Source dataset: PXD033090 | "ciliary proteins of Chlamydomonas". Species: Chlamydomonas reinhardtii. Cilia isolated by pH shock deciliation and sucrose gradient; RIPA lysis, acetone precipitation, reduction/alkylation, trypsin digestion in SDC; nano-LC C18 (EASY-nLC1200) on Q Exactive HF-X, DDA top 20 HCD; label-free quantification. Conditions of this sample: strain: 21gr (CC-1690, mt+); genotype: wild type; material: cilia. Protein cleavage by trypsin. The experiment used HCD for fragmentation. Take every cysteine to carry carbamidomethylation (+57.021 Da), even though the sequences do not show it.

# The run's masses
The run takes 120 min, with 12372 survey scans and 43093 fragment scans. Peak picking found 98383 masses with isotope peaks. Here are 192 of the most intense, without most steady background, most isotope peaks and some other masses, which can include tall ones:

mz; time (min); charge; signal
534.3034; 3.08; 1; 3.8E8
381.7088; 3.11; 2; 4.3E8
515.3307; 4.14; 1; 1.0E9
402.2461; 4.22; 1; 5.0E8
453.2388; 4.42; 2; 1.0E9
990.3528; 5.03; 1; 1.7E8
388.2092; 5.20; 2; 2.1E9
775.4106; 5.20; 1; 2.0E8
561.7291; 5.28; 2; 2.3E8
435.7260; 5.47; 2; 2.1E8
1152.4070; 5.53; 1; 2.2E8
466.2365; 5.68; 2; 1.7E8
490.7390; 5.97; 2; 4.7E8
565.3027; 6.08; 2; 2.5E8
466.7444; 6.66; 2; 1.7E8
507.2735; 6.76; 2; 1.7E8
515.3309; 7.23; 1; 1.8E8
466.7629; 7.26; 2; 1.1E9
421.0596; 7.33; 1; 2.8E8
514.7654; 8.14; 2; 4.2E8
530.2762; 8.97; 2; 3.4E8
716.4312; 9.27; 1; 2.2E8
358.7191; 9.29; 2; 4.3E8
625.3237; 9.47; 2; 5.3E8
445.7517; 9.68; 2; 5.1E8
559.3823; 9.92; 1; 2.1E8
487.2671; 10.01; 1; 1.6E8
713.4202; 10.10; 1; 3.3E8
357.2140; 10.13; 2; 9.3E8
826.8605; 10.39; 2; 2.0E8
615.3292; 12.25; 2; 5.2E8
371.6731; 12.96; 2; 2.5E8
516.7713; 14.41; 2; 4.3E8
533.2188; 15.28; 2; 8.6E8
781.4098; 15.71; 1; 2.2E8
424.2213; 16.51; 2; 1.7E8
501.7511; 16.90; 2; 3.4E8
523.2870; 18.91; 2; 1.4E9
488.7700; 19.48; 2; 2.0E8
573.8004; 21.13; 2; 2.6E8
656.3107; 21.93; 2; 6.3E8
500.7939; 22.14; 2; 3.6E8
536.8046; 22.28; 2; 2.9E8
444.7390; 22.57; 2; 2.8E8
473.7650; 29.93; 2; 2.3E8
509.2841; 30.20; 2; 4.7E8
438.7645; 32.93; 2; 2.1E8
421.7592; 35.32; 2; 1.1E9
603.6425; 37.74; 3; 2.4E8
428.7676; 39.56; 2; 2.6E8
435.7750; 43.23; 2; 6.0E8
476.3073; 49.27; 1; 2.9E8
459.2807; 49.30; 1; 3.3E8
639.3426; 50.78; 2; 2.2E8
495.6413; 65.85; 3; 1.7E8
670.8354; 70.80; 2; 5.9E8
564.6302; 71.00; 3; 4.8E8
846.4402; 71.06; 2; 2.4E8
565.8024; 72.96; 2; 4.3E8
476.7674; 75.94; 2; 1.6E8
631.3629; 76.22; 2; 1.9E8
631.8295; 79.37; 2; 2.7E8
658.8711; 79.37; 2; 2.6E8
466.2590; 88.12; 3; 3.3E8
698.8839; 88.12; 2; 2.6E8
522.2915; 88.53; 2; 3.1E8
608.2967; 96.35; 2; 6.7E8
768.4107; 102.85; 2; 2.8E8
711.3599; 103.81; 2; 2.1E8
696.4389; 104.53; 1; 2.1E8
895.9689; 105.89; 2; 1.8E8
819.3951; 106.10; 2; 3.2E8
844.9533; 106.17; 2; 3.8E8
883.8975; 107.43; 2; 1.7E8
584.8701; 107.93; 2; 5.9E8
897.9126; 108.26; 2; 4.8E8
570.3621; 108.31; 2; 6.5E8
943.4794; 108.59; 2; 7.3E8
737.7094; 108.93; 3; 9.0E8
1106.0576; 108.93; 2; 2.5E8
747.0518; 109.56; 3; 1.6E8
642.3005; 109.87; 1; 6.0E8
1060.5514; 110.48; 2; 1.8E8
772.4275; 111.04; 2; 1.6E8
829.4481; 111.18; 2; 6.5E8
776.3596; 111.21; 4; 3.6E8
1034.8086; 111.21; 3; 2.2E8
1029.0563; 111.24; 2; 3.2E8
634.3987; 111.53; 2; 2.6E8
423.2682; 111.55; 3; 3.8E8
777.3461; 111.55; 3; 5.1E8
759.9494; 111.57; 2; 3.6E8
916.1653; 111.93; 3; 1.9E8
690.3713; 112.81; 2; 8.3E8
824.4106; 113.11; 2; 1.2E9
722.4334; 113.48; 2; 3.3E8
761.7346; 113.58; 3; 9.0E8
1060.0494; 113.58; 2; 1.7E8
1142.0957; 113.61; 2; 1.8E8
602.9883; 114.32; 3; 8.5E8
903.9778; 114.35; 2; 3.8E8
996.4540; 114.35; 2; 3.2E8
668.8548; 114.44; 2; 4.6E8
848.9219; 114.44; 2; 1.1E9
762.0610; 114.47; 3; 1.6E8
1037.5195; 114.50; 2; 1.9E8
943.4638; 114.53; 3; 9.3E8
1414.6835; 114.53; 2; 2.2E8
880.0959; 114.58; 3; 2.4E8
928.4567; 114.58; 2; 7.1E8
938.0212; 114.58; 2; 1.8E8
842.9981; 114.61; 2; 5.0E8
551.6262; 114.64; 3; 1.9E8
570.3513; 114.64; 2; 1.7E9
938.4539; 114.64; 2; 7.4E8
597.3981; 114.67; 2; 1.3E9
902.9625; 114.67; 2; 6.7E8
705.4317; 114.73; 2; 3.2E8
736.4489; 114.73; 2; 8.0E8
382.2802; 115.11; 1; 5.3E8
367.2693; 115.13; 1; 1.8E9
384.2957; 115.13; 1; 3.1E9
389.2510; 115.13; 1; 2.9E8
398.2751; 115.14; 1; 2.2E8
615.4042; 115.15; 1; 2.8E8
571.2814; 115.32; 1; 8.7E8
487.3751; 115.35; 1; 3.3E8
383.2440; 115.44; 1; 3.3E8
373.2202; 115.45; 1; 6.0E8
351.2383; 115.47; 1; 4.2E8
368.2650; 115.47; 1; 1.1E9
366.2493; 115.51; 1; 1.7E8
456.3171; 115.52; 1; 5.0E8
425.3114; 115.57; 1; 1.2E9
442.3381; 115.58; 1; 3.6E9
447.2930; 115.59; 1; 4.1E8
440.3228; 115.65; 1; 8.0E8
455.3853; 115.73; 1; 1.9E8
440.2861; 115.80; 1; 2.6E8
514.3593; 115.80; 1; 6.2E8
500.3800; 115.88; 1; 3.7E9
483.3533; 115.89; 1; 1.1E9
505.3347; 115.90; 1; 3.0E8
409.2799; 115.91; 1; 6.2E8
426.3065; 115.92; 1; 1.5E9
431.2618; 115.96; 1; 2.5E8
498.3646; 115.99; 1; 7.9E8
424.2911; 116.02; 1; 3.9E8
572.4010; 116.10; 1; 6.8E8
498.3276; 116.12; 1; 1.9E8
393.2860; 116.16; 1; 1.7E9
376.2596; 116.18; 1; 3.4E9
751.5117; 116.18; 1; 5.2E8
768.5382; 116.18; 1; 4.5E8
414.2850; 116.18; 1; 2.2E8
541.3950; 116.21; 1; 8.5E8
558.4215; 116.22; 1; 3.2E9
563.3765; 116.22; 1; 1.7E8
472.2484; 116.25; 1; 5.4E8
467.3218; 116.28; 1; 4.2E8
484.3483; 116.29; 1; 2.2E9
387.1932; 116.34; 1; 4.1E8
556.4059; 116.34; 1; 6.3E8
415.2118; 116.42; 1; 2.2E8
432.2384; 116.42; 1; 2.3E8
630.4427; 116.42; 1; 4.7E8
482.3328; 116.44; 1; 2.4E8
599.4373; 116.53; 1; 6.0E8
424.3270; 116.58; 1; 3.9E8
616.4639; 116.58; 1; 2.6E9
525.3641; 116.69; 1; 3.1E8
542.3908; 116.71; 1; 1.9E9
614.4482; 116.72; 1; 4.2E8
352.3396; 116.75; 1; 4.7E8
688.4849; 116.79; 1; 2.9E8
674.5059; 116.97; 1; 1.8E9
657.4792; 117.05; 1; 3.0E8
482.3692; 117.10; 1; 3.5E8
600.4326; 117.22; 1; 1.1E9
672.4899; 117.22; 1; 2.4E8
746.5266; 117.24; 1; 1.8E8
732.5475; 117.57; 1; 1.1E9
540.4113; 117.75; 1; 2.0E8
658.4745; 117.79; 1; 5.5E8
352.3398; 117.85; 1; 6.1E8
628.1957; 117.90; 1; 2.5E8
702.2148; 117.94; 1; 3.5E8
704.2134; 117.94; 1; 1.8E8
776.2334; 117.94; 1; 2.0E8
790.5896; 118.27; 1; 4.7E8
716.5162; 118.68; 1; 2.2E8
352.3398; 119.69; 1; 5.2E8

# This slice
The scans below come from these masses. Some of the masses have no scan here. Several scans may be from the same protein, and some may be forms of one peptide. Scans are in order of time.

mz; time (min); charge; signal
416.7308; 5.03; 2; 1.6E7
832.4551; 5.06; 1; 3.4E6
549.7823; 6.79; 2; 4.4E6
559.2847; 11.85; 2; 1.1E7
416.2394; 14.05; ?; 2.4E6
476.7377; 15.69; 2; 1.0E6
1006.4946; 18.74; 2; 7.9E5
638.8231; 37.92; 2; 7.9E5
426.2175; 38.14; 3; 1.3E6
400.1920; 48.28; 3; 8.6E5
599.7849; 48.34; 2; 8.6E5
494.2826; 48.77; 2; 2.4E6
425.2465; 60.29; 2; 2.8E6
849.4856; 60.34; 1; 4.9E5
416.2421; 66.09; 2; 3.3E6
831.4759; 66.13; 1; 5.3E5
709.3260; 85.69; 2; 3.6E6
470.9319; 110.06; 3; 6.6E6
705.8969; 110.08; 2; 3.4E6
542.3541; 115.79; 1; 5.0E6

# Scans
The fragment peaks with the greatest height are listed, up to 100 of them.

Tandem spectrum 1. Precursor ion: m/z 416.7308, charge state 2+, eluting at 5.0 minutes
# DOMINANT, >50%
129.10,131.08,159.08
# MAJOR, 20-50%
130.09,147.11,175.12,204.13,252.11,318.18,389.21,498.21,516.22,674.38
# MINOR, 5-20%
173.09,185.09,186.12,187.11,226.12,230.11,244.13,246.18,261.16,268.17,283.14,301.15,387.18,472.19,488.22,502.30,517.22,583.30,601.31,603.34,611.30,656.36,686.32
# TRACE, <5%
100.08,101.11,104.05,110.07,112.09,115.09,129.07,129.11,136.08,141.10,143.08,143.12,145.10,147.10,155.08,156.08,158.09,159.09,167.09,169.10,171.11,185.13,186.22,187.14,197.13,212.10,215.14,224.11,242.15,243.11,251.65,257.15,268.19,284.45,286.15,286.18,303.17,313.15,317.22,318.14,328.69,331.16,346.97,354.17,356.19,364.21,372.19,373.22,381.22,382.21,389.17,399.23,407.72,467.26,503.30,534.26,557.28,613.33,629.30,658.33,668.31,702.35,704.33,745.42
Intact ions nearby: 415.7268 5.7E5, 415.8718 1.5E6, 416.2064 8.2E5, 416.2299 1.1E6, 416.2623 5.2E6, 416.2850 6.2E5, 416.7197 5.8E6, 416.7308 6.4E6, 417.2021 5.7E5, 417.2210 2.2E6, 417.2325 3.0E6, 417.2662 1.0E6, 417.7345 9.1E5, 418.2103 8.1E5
Peptide: SAATLAGNK
Probability: 99%
Protein: MIR domain-containing protein (CHLRE_16g665450v5, A0A2K3CTW4)
Peak annotations: 147.11: y1, 261.16: y2, 318.18: y3, 389.21: y4, 502.30: y5, 251.65: y5++, 603.34: y6, 674.38: y7, 745.42: y8, 373.22: y8++, 159.08: b2, 230.11: b3, 331.16: b4, 129.10: y1-H2O, 130.09: y1-NH3, 244.13: y2-NH3, 301.15: y3-NH3, 372.19: y4-NH3, 328.69: y7-H2O++, 364.21: y8-H2O++, 212.10: b3-H2O, 313.15: b4-H2O, 131.08: a2, 115.09: AA-CO internal, 129.07: AG internal, 143.08: AA internal, 145.10: AT-CO internal, 155.08: AT-H2O internal, 173.09: AT internal, 185.13: LA internal, 187.14: TL-CO internal, 197.13: TL-H2O internal, 215.14: TL internal, 242.15: LAG internal, 243.11: AGN internal, 268.17: ATL-H2O internal, 286.18: ATL internal, 356.19: LAGN internal, 101.11: imm. K

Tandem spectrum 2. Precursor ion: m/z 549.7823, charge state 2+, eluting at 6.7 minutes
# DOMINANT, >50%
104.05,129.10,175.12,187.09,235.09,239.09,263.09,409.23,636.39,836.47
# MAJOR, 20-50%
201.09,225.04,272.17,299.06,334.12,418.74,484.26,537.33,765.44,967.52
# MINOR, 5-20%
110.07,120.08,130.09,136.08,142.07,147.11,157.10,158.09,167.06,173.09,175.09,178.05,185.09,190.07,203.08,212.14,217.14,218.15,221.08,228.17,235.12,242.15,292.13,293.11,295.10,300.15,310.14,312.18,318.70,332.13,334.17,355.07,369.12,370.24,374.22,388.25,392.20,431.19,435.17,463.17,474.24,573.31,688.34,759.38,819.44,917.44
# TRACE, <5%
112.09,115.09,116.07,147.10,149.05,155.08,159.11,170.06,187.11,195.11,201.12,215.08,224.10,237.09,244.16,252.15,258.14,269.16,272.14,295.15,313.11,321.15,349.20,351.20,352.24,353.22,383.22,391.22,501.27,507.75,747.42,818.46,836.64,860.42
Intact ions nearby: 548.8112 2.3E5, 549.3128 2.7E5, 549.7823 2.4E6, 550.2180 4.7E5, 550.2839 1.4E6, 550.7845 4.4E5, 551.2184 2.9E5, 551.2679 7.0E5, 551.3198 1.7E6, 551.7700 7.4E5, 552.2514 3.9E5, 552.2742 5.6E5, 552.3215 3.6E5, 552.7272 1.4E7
Peptide: MMAEVKPHR
Probability: 99%
Protein: MIR domain-containing protein (CHLRE_16g665450v5, A0A2K3CTW4)
Peak annotations: 175.12: y1, 312.18: y2, 409.23: y3, 537.33: y4, 269.16: y4++, 636.39: y5, 318.70: y5++, 765.44: y6, 383.22: y6++, 836.47: y7, 418.74: y7++, 967.52: y8, 484.26: y8++, 263.09: b2, 334.12: b3, 463.17: b4, 158.09: y1-NH3, 295.15: y2-NH3, 391.22: y3-H2O, 392.20: y3-NH3, 747.42: y6-H2O, 374.22: y6-H2O++, 818.46: y7-H2O, 819.44: y7-NH3, 235.09: a2, 435.17: a4, 173.09: AE-CO internal, 175.09: MA-CO internal, 201.09: AE internal, 203.08: MA internal, 228.17: VK internal, 235.12: PH internal, 300.15: AEV internal, 332.13: MAE internal, 431.19: MAEV internal, 104.05: imm. M, 110.07: imm. H, 112.09: imm. R-NH3

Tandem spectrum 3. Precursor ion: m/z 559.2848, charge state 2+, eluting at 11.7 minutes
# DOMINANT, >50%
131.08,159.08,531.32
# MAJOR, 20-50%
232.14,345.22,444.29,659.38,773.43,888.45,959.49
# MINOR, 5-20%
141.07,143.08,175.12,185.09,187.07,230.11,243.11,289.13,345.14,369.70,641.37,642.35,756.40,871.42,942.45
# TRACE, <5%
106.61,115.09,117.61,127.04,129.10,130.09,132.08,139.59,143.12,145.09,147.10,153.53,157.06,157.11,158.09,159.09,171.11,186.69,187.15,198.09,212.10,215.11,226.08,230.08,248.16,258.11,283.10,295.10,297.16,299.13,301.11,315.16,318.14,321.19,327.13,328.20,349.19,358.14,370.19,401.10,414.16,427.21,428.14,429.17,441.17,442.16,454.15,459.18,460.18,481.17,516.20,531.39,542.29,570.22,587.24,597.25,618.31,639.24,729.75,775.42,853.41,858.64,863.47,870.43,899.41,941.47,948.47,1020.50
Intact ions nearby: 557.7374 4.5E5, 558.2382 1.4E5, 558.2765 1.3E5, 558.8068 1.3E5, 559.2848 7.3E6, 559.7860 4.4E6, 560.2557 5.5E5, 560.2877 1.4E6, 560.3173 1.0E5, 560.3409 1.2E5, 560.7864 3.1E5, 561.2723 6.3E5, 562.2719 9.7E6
Peptide: SAADNQSVLGR
Probability: 99%
Protein: MIR domain-containing protein (CHLRE_16g665450v5, A0A2K3CTW4)
Peak annotations: 175.12: y1, 232.14: y2, 345.22: y3, 444.29: y4, 531.32: y5, 659.38: y6, 773.43: y7, 888.45: y8, 959.49: y9, 159.08: b2, 230.11: b3, 345.14: b4, 459.18: b5, 587.24: b6, 157.11: y1-H2O, 158.09: y1-NH3, 215.11: y2-NH3, 328.20: y3-NH3, 641.37: y6-H2O, 642.35: y6-NH3, 321.19: y6-H2O++, 756.40: y7-NH3, 871.42: y8-NH3, 942.45: y9-NH3, 141.07: b2-H2O, 212.10: b3-H2O, 327.13: b4-H2O, 441.17: b5-H2O, 442.16: b5-NH3, 570.22: b6-NH3, 131.08: a2, 115.09: AA-CO internal, 143.08: AA internal, 143.12: LG-CO internal, 171.11: LG internal, 187.07: AD internal, 230.08: DN internal, 243.11: NQ internal, 258.11: AAD internal, 297.16: QSV-H2O internal, 301.11: ADN internal, 315.16: QSV internal, 358.14: DNQ internal, 429.17: ADNQ internal

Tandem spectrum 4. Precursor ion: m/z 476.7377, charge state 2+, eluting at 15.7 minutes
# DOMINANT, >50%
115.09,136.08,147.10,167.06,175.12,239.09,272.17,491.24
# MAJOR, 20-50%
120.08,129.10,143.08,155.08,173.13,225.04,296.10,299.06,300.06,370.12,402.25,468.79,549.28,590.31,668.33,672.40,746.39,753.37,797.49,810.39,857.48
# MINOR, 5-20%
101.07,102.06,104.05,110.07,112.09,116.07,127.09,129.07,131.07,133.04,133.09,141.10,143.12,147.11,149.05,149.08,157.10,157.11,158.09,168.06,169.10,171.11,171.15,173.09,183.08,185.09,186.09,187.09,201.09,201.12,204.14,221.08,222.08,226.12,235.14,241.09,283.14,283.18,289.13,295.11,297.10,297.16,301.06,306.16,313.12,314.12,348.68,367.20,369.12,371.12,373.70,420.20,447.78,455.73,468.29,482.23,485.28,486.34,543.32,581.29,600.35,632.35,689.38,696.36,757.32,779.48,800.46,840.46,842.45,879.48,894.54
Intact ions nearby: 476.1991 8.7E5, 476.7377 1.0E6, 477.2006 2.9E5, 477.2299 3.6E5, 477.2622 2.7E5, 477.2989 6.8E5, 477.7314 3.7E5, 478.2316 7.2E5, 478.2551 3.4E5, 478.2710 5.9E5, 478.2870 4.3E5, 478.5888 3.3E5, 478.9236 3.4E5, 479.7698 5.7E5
Peptide: AAGGFM[Oxidation]GGIR
Probability: 99%
Protein: MIR domain-containing protein (CHLRE_16g665450v5, A0A2K3CTW4)
Peak annotations: 175.12: y1, 402.25: y4, 549.28: y5, 696.36: y6, 348.68: y6++, 753.37: y7, 810.39: y8, 143.08: b2, 157.11: y1-H2O, 158.09: y1-NH3, 485.28: y5-CH4SO, 632.35: y6-CH4SO, 746.39: y8-CH4SO, 115.09: a2, 186.09: AGG internal, 104.05: imm. M, 112.09: imm. R-NH3, 120.08: imm. F

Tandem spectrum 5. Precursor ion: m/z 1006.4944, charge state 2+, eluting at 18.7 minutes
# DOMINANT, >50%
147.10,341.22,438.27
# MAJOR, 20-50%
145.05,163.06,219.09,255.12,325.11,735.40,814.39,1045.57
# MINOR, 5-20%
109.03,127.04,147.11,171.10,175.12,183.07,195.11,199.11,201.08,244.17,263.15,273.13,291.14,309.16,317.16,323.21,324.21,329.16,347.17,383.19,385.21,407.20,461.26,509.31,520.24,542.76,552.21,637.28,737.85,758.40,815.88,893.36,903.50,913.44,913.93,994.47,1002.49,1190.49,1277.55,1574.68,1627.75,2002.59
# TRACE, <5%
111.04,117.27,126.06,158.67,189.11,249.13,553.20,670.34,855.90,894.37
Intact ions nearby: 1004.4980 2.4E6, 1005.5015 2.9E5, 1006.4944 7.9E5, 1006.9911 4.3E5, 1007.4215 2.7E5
Peptide: VSPTPGPSSAHGSDPEAPPPK
Probability: 90%
Protein: MIR domain-containing protein (CHLRE_16g665450v5, A0A2K3CTW4)
Peak annotations: 147.11: y1, 244.17: y2, 341.22: y3, 438.27: y4, 509.31: y5, 735.40: y7, 1627.75: y17, 814.39: y17++, 913.44: y19++, 385.21: b4, 1574.68: b17, 323.21: y3-H2O, 855.90: y18-H2O++, 383.19: SPTP internal

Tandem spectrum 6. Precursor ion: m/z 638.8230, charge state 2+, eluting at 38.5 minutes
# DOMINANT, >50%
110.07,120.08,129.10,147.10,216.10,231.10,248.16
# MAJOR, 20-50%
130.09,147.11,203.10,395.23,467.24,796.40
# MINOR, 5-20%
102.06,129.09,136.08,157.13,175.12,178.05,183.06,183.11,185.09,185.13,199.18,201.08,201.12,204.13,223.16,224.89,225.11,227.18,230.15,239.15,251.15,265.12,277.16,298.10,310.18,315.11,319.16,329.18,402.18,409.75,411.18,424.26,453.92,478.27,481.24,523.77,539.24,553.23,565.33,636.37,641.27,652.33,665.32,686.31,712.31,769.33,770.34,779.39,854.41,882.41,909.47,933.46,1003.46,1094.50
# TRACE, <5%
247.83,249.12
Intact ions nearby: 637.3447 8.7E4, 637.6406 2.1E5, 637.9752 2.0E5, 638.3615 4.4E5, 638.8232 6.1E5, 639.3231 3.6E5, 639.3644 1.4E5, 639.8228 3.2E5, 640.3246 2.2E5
Peptide: TELHCAGIFTK
Probability: 99%
Protein: MIR domain-containing protein (CHLRE_16g665450v5, A0A2K3CTW4)
Peak annotations: 147.11: y1, 248.16: y2, 395.23: y3, 565.33: y5, 636.37: y6, 796.40: y7, 933.46: y8, 467.24: y8++, 523.77: y9++, 231.10: b2, 481.24: b4, 641.27: b5, 712.31: b6, 769.33: b7, 882.41: b8, 129.10: y1-H2O, 130.09: y1-NH3, 230.15: y2-H2O, 310.18: y6-NH3++, 779.39: y7-NH3, 203.10: a2, 854.41: a8, 223.16: LH-CO internal, 249.12: FT internal, 251.15: LH internal, 298.10: HC internal, 402.18: CAGI internal, 411.18: LHC internal, 102.06: imm. E, 110.07: imm. H, 120.08: imm. F

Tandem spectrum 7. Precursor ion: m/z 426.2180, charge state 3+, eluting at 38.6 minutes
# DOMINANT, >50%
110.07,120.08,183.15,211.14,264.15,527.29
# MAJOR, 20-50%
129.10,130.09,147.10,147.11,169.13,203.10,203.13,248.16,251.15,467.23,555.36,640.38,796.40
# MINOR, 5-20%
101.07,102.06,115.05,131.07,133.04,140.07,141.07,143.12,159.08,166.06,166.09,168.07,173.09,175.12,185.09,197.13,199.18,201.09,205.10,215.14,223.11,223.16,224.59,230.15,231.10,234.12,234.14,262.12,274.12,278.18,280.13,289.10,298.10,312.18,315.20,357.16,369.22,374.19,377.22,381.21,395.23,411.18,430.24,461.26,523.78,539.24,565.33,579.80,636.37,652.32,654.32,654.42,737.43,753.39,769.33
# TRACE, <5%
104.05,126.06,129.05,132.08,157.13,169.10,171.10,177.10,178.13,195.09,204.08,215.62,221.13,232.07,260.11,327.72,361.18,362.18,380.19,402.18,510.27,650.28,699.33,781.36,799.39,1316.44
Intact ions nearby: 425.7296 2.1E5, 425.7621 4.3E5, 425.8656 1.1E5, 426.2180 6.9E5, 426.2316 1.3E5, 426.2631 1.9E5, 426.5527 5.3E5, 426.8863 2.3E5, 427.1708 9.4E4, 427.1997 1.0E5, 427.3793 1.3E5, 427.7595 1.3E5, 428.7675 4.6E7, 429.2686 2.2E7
Same neutral mass as scan 6, in a different charge state and at about the same time. Shared peaks include scan 6's y1, y2, y3, y5, y6, y7, y8++ and y9++.
Peptide: TELHCAGIFTK
Probability: 99%
Protein: MIR domain-containing protein (CHLRE_16g665450v5, A0A2K3CTW4)
Peak annotations: 147.11: y1, 248.16: y2, 395.23: y3, 565.33: y5, 636.37: y6, 796.40: y7, 467.23: y8++, 523.78: y9++, 231.10: b2, 769.33: b7, 129.10: y1-H2O, 130.09: y1-NH3, 230.15: y2-H2O, 377.22: y3-H2O, 203.10: a2, 289.10: CAG internal, 362.18: ELH-H2O internal, 380.19: ELH internal, 402.18: CAGI internal, 411.18: LHC internal, 102.06: imm. E, 110.07: imm. H, 120.08: imm. F, 133.04: imm. C(cam)
Probable second peptide in the scan: IPLPPSAR, 2+, precursor 425.76. Ions: 175.12: y1, 211.14: b2, 430.24: y4, 527.29: y5, 640.38: y6, 737.43: y7

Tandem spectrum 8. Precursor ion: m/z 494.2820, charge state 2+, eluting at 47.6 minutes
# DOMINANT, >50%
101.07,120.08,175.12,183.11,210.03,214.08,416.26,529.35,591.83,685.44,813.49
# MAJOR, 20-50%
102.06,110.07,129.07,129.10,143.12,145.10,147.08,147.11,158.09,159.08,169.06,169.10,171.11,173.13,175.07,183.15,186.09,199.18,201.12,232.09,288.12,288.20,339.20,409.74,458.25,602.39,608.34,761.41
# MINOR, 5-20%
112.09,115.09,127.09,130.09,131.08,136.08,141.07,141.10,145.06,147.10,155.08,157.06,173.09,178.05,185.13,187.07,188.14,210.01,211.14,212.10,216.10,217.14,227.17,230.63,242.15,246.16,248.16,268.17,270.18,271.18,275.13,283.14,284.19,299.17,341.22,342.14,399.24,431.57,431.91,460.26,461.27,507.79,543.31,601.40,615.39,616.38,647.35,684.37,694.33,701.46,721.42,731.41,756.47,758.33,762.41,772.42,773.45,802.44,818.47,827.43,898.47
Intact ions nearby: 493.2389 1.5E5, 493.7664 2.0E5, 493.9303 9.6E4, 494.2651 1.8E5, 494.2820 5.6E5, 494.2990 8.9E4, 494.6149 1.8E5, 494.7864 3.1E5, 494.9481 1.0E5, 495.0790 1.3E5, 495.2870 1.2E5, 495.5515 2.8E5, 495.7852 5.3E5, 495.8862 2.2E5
Peptide: SSGAGVLGLAR
Probability: 99%
Protein: MIR domain-containing protein (CHLRE_16g665450v5, A0A2K3CTW4)
Peak annotations: 175.12: y1, 246.16: y2, 416.26: y4, 529.35: y5, 685.44: y7, 756.47: y8, 813.49: y9, 175.07: b2, 232.09: b3, 158.09: y1-NH3, 399.24: y4-NH3, 157.06: b2-H2O, 214.08: b3-H2O, 342.14: b5-H2O, 147.08: a2, 186.09: GAG internal, 216.10: SGA internal, 242.15: GLA internal, 270.18: GVL internal, 284.19: LGL internal, 341.22: AGVL internal, 112.09: imm. R-NH3

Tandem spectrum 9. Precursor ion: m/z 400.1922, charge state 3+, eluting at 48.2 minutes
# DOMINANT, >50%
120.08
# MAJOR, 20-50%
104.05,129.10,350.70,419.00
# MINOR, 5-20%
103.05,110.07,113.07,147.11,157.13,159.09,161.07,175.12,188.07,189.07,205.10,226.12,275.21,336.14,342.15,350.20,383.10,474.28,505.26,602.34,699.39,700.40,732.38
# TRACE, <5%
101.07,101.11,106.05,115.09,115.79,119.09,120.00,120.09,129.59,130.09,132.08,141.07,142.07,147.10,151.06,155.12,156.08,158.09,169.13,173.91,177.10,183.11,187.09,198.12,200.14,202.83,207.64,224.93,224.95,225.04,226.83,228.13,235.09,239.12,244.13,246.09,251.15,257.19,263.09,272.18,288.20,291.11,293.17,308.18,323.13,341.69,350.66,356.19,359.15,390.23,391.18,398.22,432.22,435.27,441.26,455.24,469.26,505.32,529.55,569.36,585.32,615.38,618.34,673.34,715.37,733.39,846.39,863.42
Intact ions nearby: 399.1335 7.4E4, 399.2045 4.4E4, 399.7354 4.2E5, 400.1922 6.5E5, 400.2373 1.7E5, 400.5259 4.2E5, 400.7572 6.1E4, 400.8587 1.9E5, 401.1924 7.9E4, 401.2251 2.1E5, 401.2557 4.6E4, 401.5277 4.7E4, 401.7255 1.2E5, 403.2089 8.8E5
Peptide: FGMMNLDDKK
Probability: 99%
Protein: MIR domain-containing protein (CHLRE_16g665450v5, A0A2K3CTW4)
Peak annotations: 147.11: y1, 275.21: y2, 390.23: y3, 505.26: y4, 618.34: y5, 732.38: y6, 863.42: y7, 432.22: y7++, 205.10: b2, 336.14: b3, 129.10: y1-H2O, 130.09: y1-NH3, 257.19: y2-H2O, 129.59: y2-NH3++, 244.13: y4-H2O++, 715.37: y6-NH3, 187.09: b2-H2O, 177.10: a2, 359.15: DDK internal, 101.11: imm. K, 104.05: imm. M, 120.08: imm. F

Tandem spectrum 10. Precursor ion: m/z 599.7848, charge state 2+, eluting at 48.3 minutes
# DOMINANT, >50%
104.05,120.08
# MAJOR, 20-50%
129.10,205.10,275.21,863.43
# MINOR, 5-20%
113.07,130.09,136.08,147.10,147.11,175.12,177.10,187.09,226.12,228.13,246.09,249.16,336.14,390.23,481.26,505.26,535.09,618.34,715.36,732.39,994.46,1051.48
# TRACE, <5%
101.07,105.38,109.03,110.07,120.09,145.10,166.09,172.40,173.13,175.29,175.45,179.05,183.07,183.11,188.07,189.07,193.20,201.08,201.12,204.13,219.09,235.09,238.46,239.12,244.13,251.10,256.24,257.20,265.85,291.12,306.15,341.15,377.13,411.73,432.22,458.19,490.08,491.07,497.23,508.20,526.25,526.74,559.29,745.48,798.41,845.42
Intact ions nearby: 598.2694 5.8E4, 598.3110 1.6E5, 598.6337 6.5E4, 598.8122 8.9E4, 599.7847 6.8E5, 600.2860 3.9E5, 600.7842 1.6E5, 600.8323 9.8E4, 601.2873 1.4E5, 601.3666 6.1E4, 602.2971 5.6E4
The same neutral mass as scan 9, at another charge and at about the same time. Recurring here: that scan's y1, y2, y3, y4, y5, y6, y7 and y7++.
Peptide: FGMMNLDDKK
Probability: 99%
Protein: MIR domain-containing protein (CHLRE_16g665450v5, A0A2K3CTW4)
Peak annotations: 147.11: y1, 275.21: y2, 390.23: y3, 505.26: y4, 618.34: y5, 732.39: y6, 863.43: y7, 432.22: y7++, 994.46: y8, 1051.48: y9, 526.25: y9++, 205.10: b2, 336.14: b3, 129.10: y1-H2O, 130.09: y1-NH3, 257.20: y2-H2O, 715.36: y6-NH3, 845.42: y7-H2O, 177.10: a2, 189.07: GM internal, 228.13: NL internal, 244.13: DK internal, 246.09: MN internal, 458.19: NLDD internal, 104.05: imm. M, 120.08: imm. F

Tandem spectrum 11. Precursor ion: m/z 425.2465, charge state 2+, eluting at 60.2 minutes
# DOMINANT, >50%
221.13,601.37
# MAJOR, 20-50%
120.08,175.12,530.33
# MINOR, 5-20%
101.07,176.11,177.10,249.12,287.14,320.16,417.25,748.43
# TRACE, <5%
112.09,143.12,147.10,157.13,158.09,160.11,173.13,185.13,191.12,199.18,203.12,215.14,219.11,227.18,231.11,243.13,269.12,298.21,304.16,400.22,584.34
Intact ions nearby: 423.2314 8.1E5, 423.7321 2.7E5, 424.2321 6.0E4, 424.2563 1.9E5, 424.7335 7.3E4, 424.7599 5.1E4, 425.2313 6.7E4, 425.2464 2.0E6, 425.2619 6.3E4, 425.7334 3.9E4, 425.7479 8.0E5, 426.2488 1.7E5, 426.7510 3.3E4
Peptide: TFALIER
Probability: 99%
Protein: MIR domain-containing protein (CHLRE_16g665450v5, A0A2K3CTW4)
Peak annotations: 175.12: y1, 304.16: y2, 417.25: y3, 530.33: y4, 601.37: y5, 748.43: y6, 249.12: b2, 320.16: b3, 158.09: y1-NH3, 287.14: y2-NH3, 400.22: y3-NH3, 584.34: y5-NH3, 231.11: b2-H2O, 221.13: a2, 157.13: AL-CO internal, 185.13: AL internal, 191.12: FA-CO internal, 199.18: LI-CO internal, 215.14: IE-CO internal, 219.11: FA internal, 227.18: LI internal, 243.13: IE internal, 298.21: ALI internal, 112.09: imm. R-NH3, 120.08: imm. F

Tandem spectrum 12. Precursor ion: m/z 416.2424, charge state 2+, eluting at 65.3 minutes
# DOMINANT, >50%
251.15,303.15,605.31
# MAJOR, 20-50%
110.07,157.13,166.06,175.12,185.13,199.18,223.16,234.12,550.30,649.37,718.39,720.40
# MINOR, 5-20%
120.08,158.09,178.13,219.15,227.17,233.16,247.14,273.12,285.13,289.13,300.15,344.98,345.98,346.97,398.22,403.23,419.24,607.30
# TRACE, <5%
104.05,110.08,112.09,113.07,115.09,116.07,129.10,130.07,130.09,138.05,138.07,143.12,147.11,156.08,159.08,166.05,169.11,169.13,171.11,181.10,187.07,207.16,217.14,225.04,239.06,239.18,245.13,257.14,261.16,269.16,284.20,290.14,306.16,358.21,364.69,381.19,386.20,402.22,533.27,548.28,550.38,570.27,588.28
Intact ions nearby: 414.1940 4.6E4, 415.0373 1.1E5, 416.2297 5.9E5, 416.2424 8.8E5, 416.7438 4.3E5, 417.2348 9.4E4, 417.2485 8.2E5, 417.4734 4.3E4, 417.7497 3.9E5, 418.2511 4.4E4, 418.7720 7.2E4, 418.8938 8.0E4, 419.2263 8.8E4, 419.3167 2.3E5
Peptide: LLGELMR
Probability: 99%
Protein: MIR domain-containing protein (CHLRE_16g665450v5, A0A2K3CTW4)
Peak annotations: 175.12: y1, 306.16: y2, 419.24: y3, 548.28: y4, 605.31: y5, 718.39: y6, 227.17: b2, 284.20: b3, 158.09: y1-NH3, 289.13: y2-NH3, 402.22: y3-NH3, 588.28: y5-NH3, 199.18: a2, 300.15: LGE internal, 104.05: imm. M, 112.09: imm. R-NH3

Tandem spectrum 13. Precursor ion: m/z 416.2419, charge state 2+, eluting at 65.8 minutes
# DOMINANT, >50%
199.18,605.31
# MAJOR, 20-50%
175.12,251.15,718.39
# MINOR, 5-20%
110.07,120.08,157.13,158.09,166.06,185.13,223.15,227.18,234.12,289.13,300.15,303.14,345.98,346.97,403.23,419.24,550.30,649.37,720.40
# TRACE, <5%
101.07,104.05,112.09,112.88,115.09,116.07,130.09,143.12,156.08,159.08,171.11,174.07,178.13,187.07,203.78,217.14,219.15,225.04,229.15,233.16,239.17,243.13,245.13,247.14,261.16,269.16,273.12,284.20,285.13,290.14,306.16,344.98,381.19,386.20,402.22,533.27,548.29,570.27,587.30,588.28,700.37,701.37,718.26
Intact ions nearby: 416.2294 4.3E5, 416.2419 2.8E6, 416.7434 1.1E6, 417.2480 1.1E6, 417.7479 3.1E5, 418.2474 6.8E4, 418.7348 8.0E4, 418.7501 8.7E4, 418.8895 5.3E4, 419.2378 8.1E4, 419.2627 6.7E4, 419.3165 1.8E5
The same precursor as scan 12. Recurring here: scan 12's b2, b3, y1, y2, y3, y4, y5 and y6.
Peptide: LLGELMR
Probability: 99%
Protein: MIR domain-containing protein (CHLRE_16g665450v5, A0A2K3CTW4)
Peak annotations: 175.12: y1, 306.16: y2, 419.24: y3, 548.29: y4, 605.31: y5, 718.39: y6, 227.18: b2, 284.20: b3, 158.09: y1-NH3, 289.13: y2-NH3, 402.22: y3-NH3, 587.30: y5-H2O, 588.28: y5-NH3, 701.37: y6-NH3, 199.18: a2, 143.12: LG-CO internal, 159.08: GE-CO internal, 171.11: LG internal, 187.07: GE internal, 217.14: LM-CO internal, 243.13: EL internal, 245.13: LM internal, 300.15: LGE internal, 104.05: imm. M, 112.09: imm. R-NH3

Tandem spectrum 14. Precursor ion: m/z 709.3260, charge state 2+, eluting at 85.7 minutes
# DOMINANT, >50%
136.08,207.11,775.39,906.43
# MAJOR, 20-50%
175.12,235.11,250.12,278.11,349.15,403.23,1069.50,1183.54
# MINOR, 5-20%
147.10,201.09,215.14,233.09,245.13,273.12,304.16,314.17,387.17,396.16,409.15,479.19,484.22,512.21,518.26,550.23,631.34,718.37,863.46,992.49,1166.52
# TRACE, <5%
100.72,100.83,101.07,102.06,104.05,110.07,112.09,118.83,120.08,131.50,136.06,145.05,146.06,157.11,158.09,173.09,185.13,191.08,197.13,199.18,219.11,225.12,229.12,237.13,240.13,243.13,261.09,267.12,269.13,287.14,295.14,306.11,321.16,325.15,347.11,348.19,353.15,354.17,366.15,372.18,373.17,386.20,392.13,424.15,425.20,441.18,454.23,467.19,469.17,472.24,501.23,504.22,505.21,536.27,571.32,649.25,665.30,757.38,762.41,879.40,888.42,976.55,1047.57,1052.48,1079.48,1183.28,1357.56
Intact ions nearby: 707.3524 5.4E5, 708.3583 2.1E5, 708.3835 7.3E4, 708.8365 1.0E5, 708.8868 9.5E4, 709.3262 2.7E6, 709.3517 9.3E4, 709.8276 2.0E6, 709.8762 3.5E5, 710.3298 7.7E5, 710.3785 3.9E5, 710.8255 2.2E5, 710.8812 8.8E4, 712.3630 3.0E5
Peptide: AYNYMGSLDVER
Probability: 99%
Protein: MIR domain-containing protein (CHLRE_16g665450v5, A0A2K3CTW4)
Peak annotations: 175.12: y1, 304.16: y2, 403.23: y3, 518.26: y4, 631.34: y5, 718.37: y6, 775.39: y7, 906.43: y8, 1069.50: y9, 1183.54: y10, 235.11: b2, 349.15: b3, 512.21: b4, 157.11: y1-H2O, 158.09: y1-NH3, 287.14: y2-NH3, 386.20: y3-NH3, 501.23: y4-NH3, 757.38: y7-H2O, 888.42: y8-H2O, 1166.52: y10-NH3, 207.11: a2, 321.16: a3, 484.22: a4, 229.12: LD internal, 250.12: YN-CO internal, 278.11: YN internal, 373.17: GSLD internal, 409.15: NYM internal, 441.18: YNY internal, 102.06: imm. E, 104.05: imm. M, 112.09: imm. R-NH3, 136.08: imm. Y

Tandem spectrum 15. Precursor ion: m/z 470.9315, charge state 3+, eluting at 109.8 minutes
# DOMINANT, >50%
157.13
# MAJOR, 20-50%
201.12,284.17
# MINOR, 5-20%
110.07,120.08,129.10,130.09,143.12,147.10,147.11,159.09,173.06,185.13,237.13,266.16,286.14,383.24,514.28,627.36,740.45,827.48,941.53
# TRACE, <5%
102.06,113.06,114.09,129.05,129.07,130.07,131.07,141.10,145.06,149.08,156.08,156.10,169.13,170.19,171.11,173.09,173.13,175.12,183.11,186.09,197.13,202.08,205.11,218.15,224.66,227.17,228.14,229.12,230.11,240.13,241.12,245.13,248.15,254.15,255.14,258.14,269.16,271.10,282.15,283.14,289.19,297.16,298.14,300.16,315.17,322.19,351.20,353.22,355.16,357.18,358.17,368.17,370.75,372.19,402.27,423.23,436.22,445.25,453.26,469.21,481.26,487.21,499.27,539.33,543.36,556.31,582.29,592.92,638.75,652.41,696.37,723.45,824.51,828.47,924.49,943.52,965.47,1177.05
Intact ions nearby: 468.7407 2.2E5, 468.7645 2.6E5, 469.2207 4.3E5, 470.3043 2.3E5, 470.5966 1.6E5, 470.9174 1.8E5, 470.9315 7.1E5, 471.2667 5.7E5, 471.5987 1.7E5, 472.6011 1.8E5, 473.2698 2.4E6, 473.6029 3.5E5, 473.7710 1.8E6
Peptide: AIDGLNSLLMVHK
Probability: 99%
Protein: MIR domain-containing protein (CHLRE_16g665450v5, A0A2K3CTW4)
Peak annotations: 147.11: y1, 284.17: y2, 383.24: y3, 514.28: y4, 627.36: y5, 740.45: y6, 827.48: y7, 941.53: y8, 556.31: y10++, 185.13: b2, 300.16: b3, 357.18: b4, 129.10: y1-H2O, 130.09: y1-NH3, 266.16: y2-H2O, 924.49: y8-NH3, 282.15: b3-H2O, 157.13: a2, 143.12: GL-CO internal, 145.06: DG-CO internal, 171.11: GL internal, 173.06: DG internal, 173.13: SL-CO internal, 183.11: SL-H2O internal, 201.12: SL internal, 202.08: NS internal, 227.17: LL internal, 228.14: LN internal, 237.13: VH internal, 245.13: LM internal, 286.14: IDG internal, 297.16: LNS-H2O internal, 315.17: LNS internal, 368.17: MVH internal, 372.19: GLNS internal, 445.25: SLLM internal, 481.26: LMVH internal, 110.07: imm. H
Probable second peptide in the scan: DLDGWTALHLAAK, 3+, precursor 470.92. Ions: 218.15: y2, 229.12: b2, 289.19: y3, 402.27: y4, 539.33: y5, 723.45: y7

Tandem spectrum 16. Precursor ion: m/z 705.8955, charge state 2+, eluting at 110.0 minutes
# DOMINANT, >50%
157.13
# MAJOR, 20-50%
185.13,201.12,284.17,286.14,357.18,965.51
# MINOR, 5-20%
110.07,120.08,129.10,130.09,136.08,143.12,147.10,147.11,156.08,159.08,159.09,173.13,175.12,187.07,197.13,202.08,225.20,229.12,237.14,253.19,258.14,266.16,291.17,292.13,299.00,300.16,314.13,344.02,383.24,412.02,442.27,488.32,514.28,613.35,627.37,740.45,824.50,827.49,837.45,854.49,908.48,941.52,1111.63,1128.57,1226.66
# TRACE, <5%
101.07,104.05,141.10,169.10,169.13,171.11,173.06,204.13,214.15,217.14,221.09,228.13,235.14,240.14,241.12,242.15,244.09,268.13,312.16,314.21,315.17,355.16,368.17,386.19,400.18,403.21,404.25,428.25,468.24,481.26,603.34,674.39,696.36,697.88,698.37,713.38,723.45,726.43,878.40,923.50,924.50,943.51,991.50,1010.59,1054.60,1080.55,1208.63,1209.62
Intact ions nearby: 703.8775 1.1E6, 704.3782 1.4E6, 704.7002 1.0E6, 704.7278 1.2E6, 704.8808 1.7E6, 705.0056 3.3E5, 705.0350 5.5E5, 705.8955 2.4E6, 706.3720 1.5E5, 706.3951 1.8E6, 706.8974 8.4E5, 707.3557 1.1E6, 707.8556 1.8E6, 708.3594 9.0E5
The same neutral mass as scan 15, at another charge and at about the same time. Recurring here: scan 15's y1, y2, y3, y4, y5, y6, y7 and y8.
Peptide: AIDGLNSLLMVHK
Probability: 99%
Protein: MIR domain-containing protein (CHLRE_16g665450v5, A0A2K3CTW4)
Peak annotations: 147.11: y1, 284.17: y2, 383.24: y3, 514.28: y4, 627.37: y5, 740.45: y6, 827.49: y7, 941.52: y8, 1054.60: y9, 1111.63: y10, 1226.66: y11, 185.13: b2, 300.16: b3, 357.18: b4, 129.10: y1-H2O, 130.09: y1-NH3, 266.16: y2-H2O, 924.50: y8-NH3, 157.13: a2, 143.12: GL-CO internal, 171.11: GL internal, 173.06: DG internal, 173.13: SL-CO internal, 201.12: SL internal, 202.08: NS internal, 228.13: LN internal, 229.12: ID internal, 237.14: VH internal, 286.14: IDG internal, 314.21: SLL internal, 315.17: LNS internal, 368.17: MVH internal, 400.18: DGLN internal, 428.25: LNSL internal, 481.26: LMVH internal, 104.05: imm. M, 110.07: imm. H

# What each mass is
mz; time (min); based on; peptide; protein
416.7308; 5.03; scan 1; SAATLAGNK; MIR domain-containing protein (A0A2K3CTW4)
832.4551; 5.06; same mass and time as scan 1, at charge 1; SAATLAGNK; MIR domain-containing protein (A0A2K3CTW4)
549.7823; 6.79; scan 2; MMAEVKPHR; MIR domain-containing protein (A0A2K3CTW4)
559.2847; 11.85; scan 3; SAADNQSVLGR; MIR domain-containing protein (A0A2K3CTW4)
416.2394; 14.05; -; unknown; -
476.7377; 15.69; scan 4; AAGGFM[Oxidation]GGIR; MIR domain-containing protein (A0A2K3CTW4)
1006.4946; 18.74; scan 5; VSPTPGPSSAHGSDPEAPPPK; MIR domain-containing protein (A0A2K3CTW4)
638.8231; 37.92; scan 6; TELHCAGIFTK; MIR domain-containing protein (A0A2K3CTW4)
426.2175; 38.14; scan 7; TELHCAGIFTK; MIR domain-containing protein (A0A2K3CTW4)
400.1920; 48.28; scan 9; FGMMNLDDKK; MIR domain-containing protein (A0A2K3CTW4)
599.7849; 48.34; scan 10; FGMMNLDDKK; MIR domain-containing protein (A0A2K3CTW4)
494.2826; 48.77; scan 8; SSGAGVLGLAR; MIR domain-containing protein (A0A2K3CTW4)
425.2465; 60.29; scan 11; TFALIER; MIR domain-containing protein (A0A2K3CTW4)
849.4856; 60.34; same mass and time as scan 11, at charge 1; TFALIER; MIR domain-containing protein (A0A2K3CTW4)
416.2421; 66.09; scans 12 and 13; LLGELMR; MIR domain-containing protein (A0A2K3CTW4)
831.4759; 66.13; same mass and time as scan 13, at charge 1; LLGELMR; MIR domain-containing protein (A0A2K3CTW4)
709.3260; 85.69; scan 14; AYNYMGSLDVER; MIR domain-containing protein (A0A2K3CTW4)
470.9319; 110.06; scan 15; AIDGLNSLLMVHK; MIR domain-containing protein (A0A2K3CTW4)
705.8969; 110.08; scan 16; AIDGLNSLLMVHK; MIR domain-containing protein (A0A2K3CTW4)
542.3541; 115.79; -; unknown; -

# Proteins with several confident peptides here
- Scans 1, 2, 3, 4, 5, 6, 7, 8, 9, 10, 11, 12, 13, 14, 15 and 16: 12 peptides of MIR domain-containing protein (CHLRE_16g665450v5, A0A2K3CTW4). These scans cover residues 978-988, 1011-1019, 1091-1100, 1154-1164, 1191-1241, 1314-1320, 1328-1334, 1360-1371 and 1382-1394 of its 3210 residues.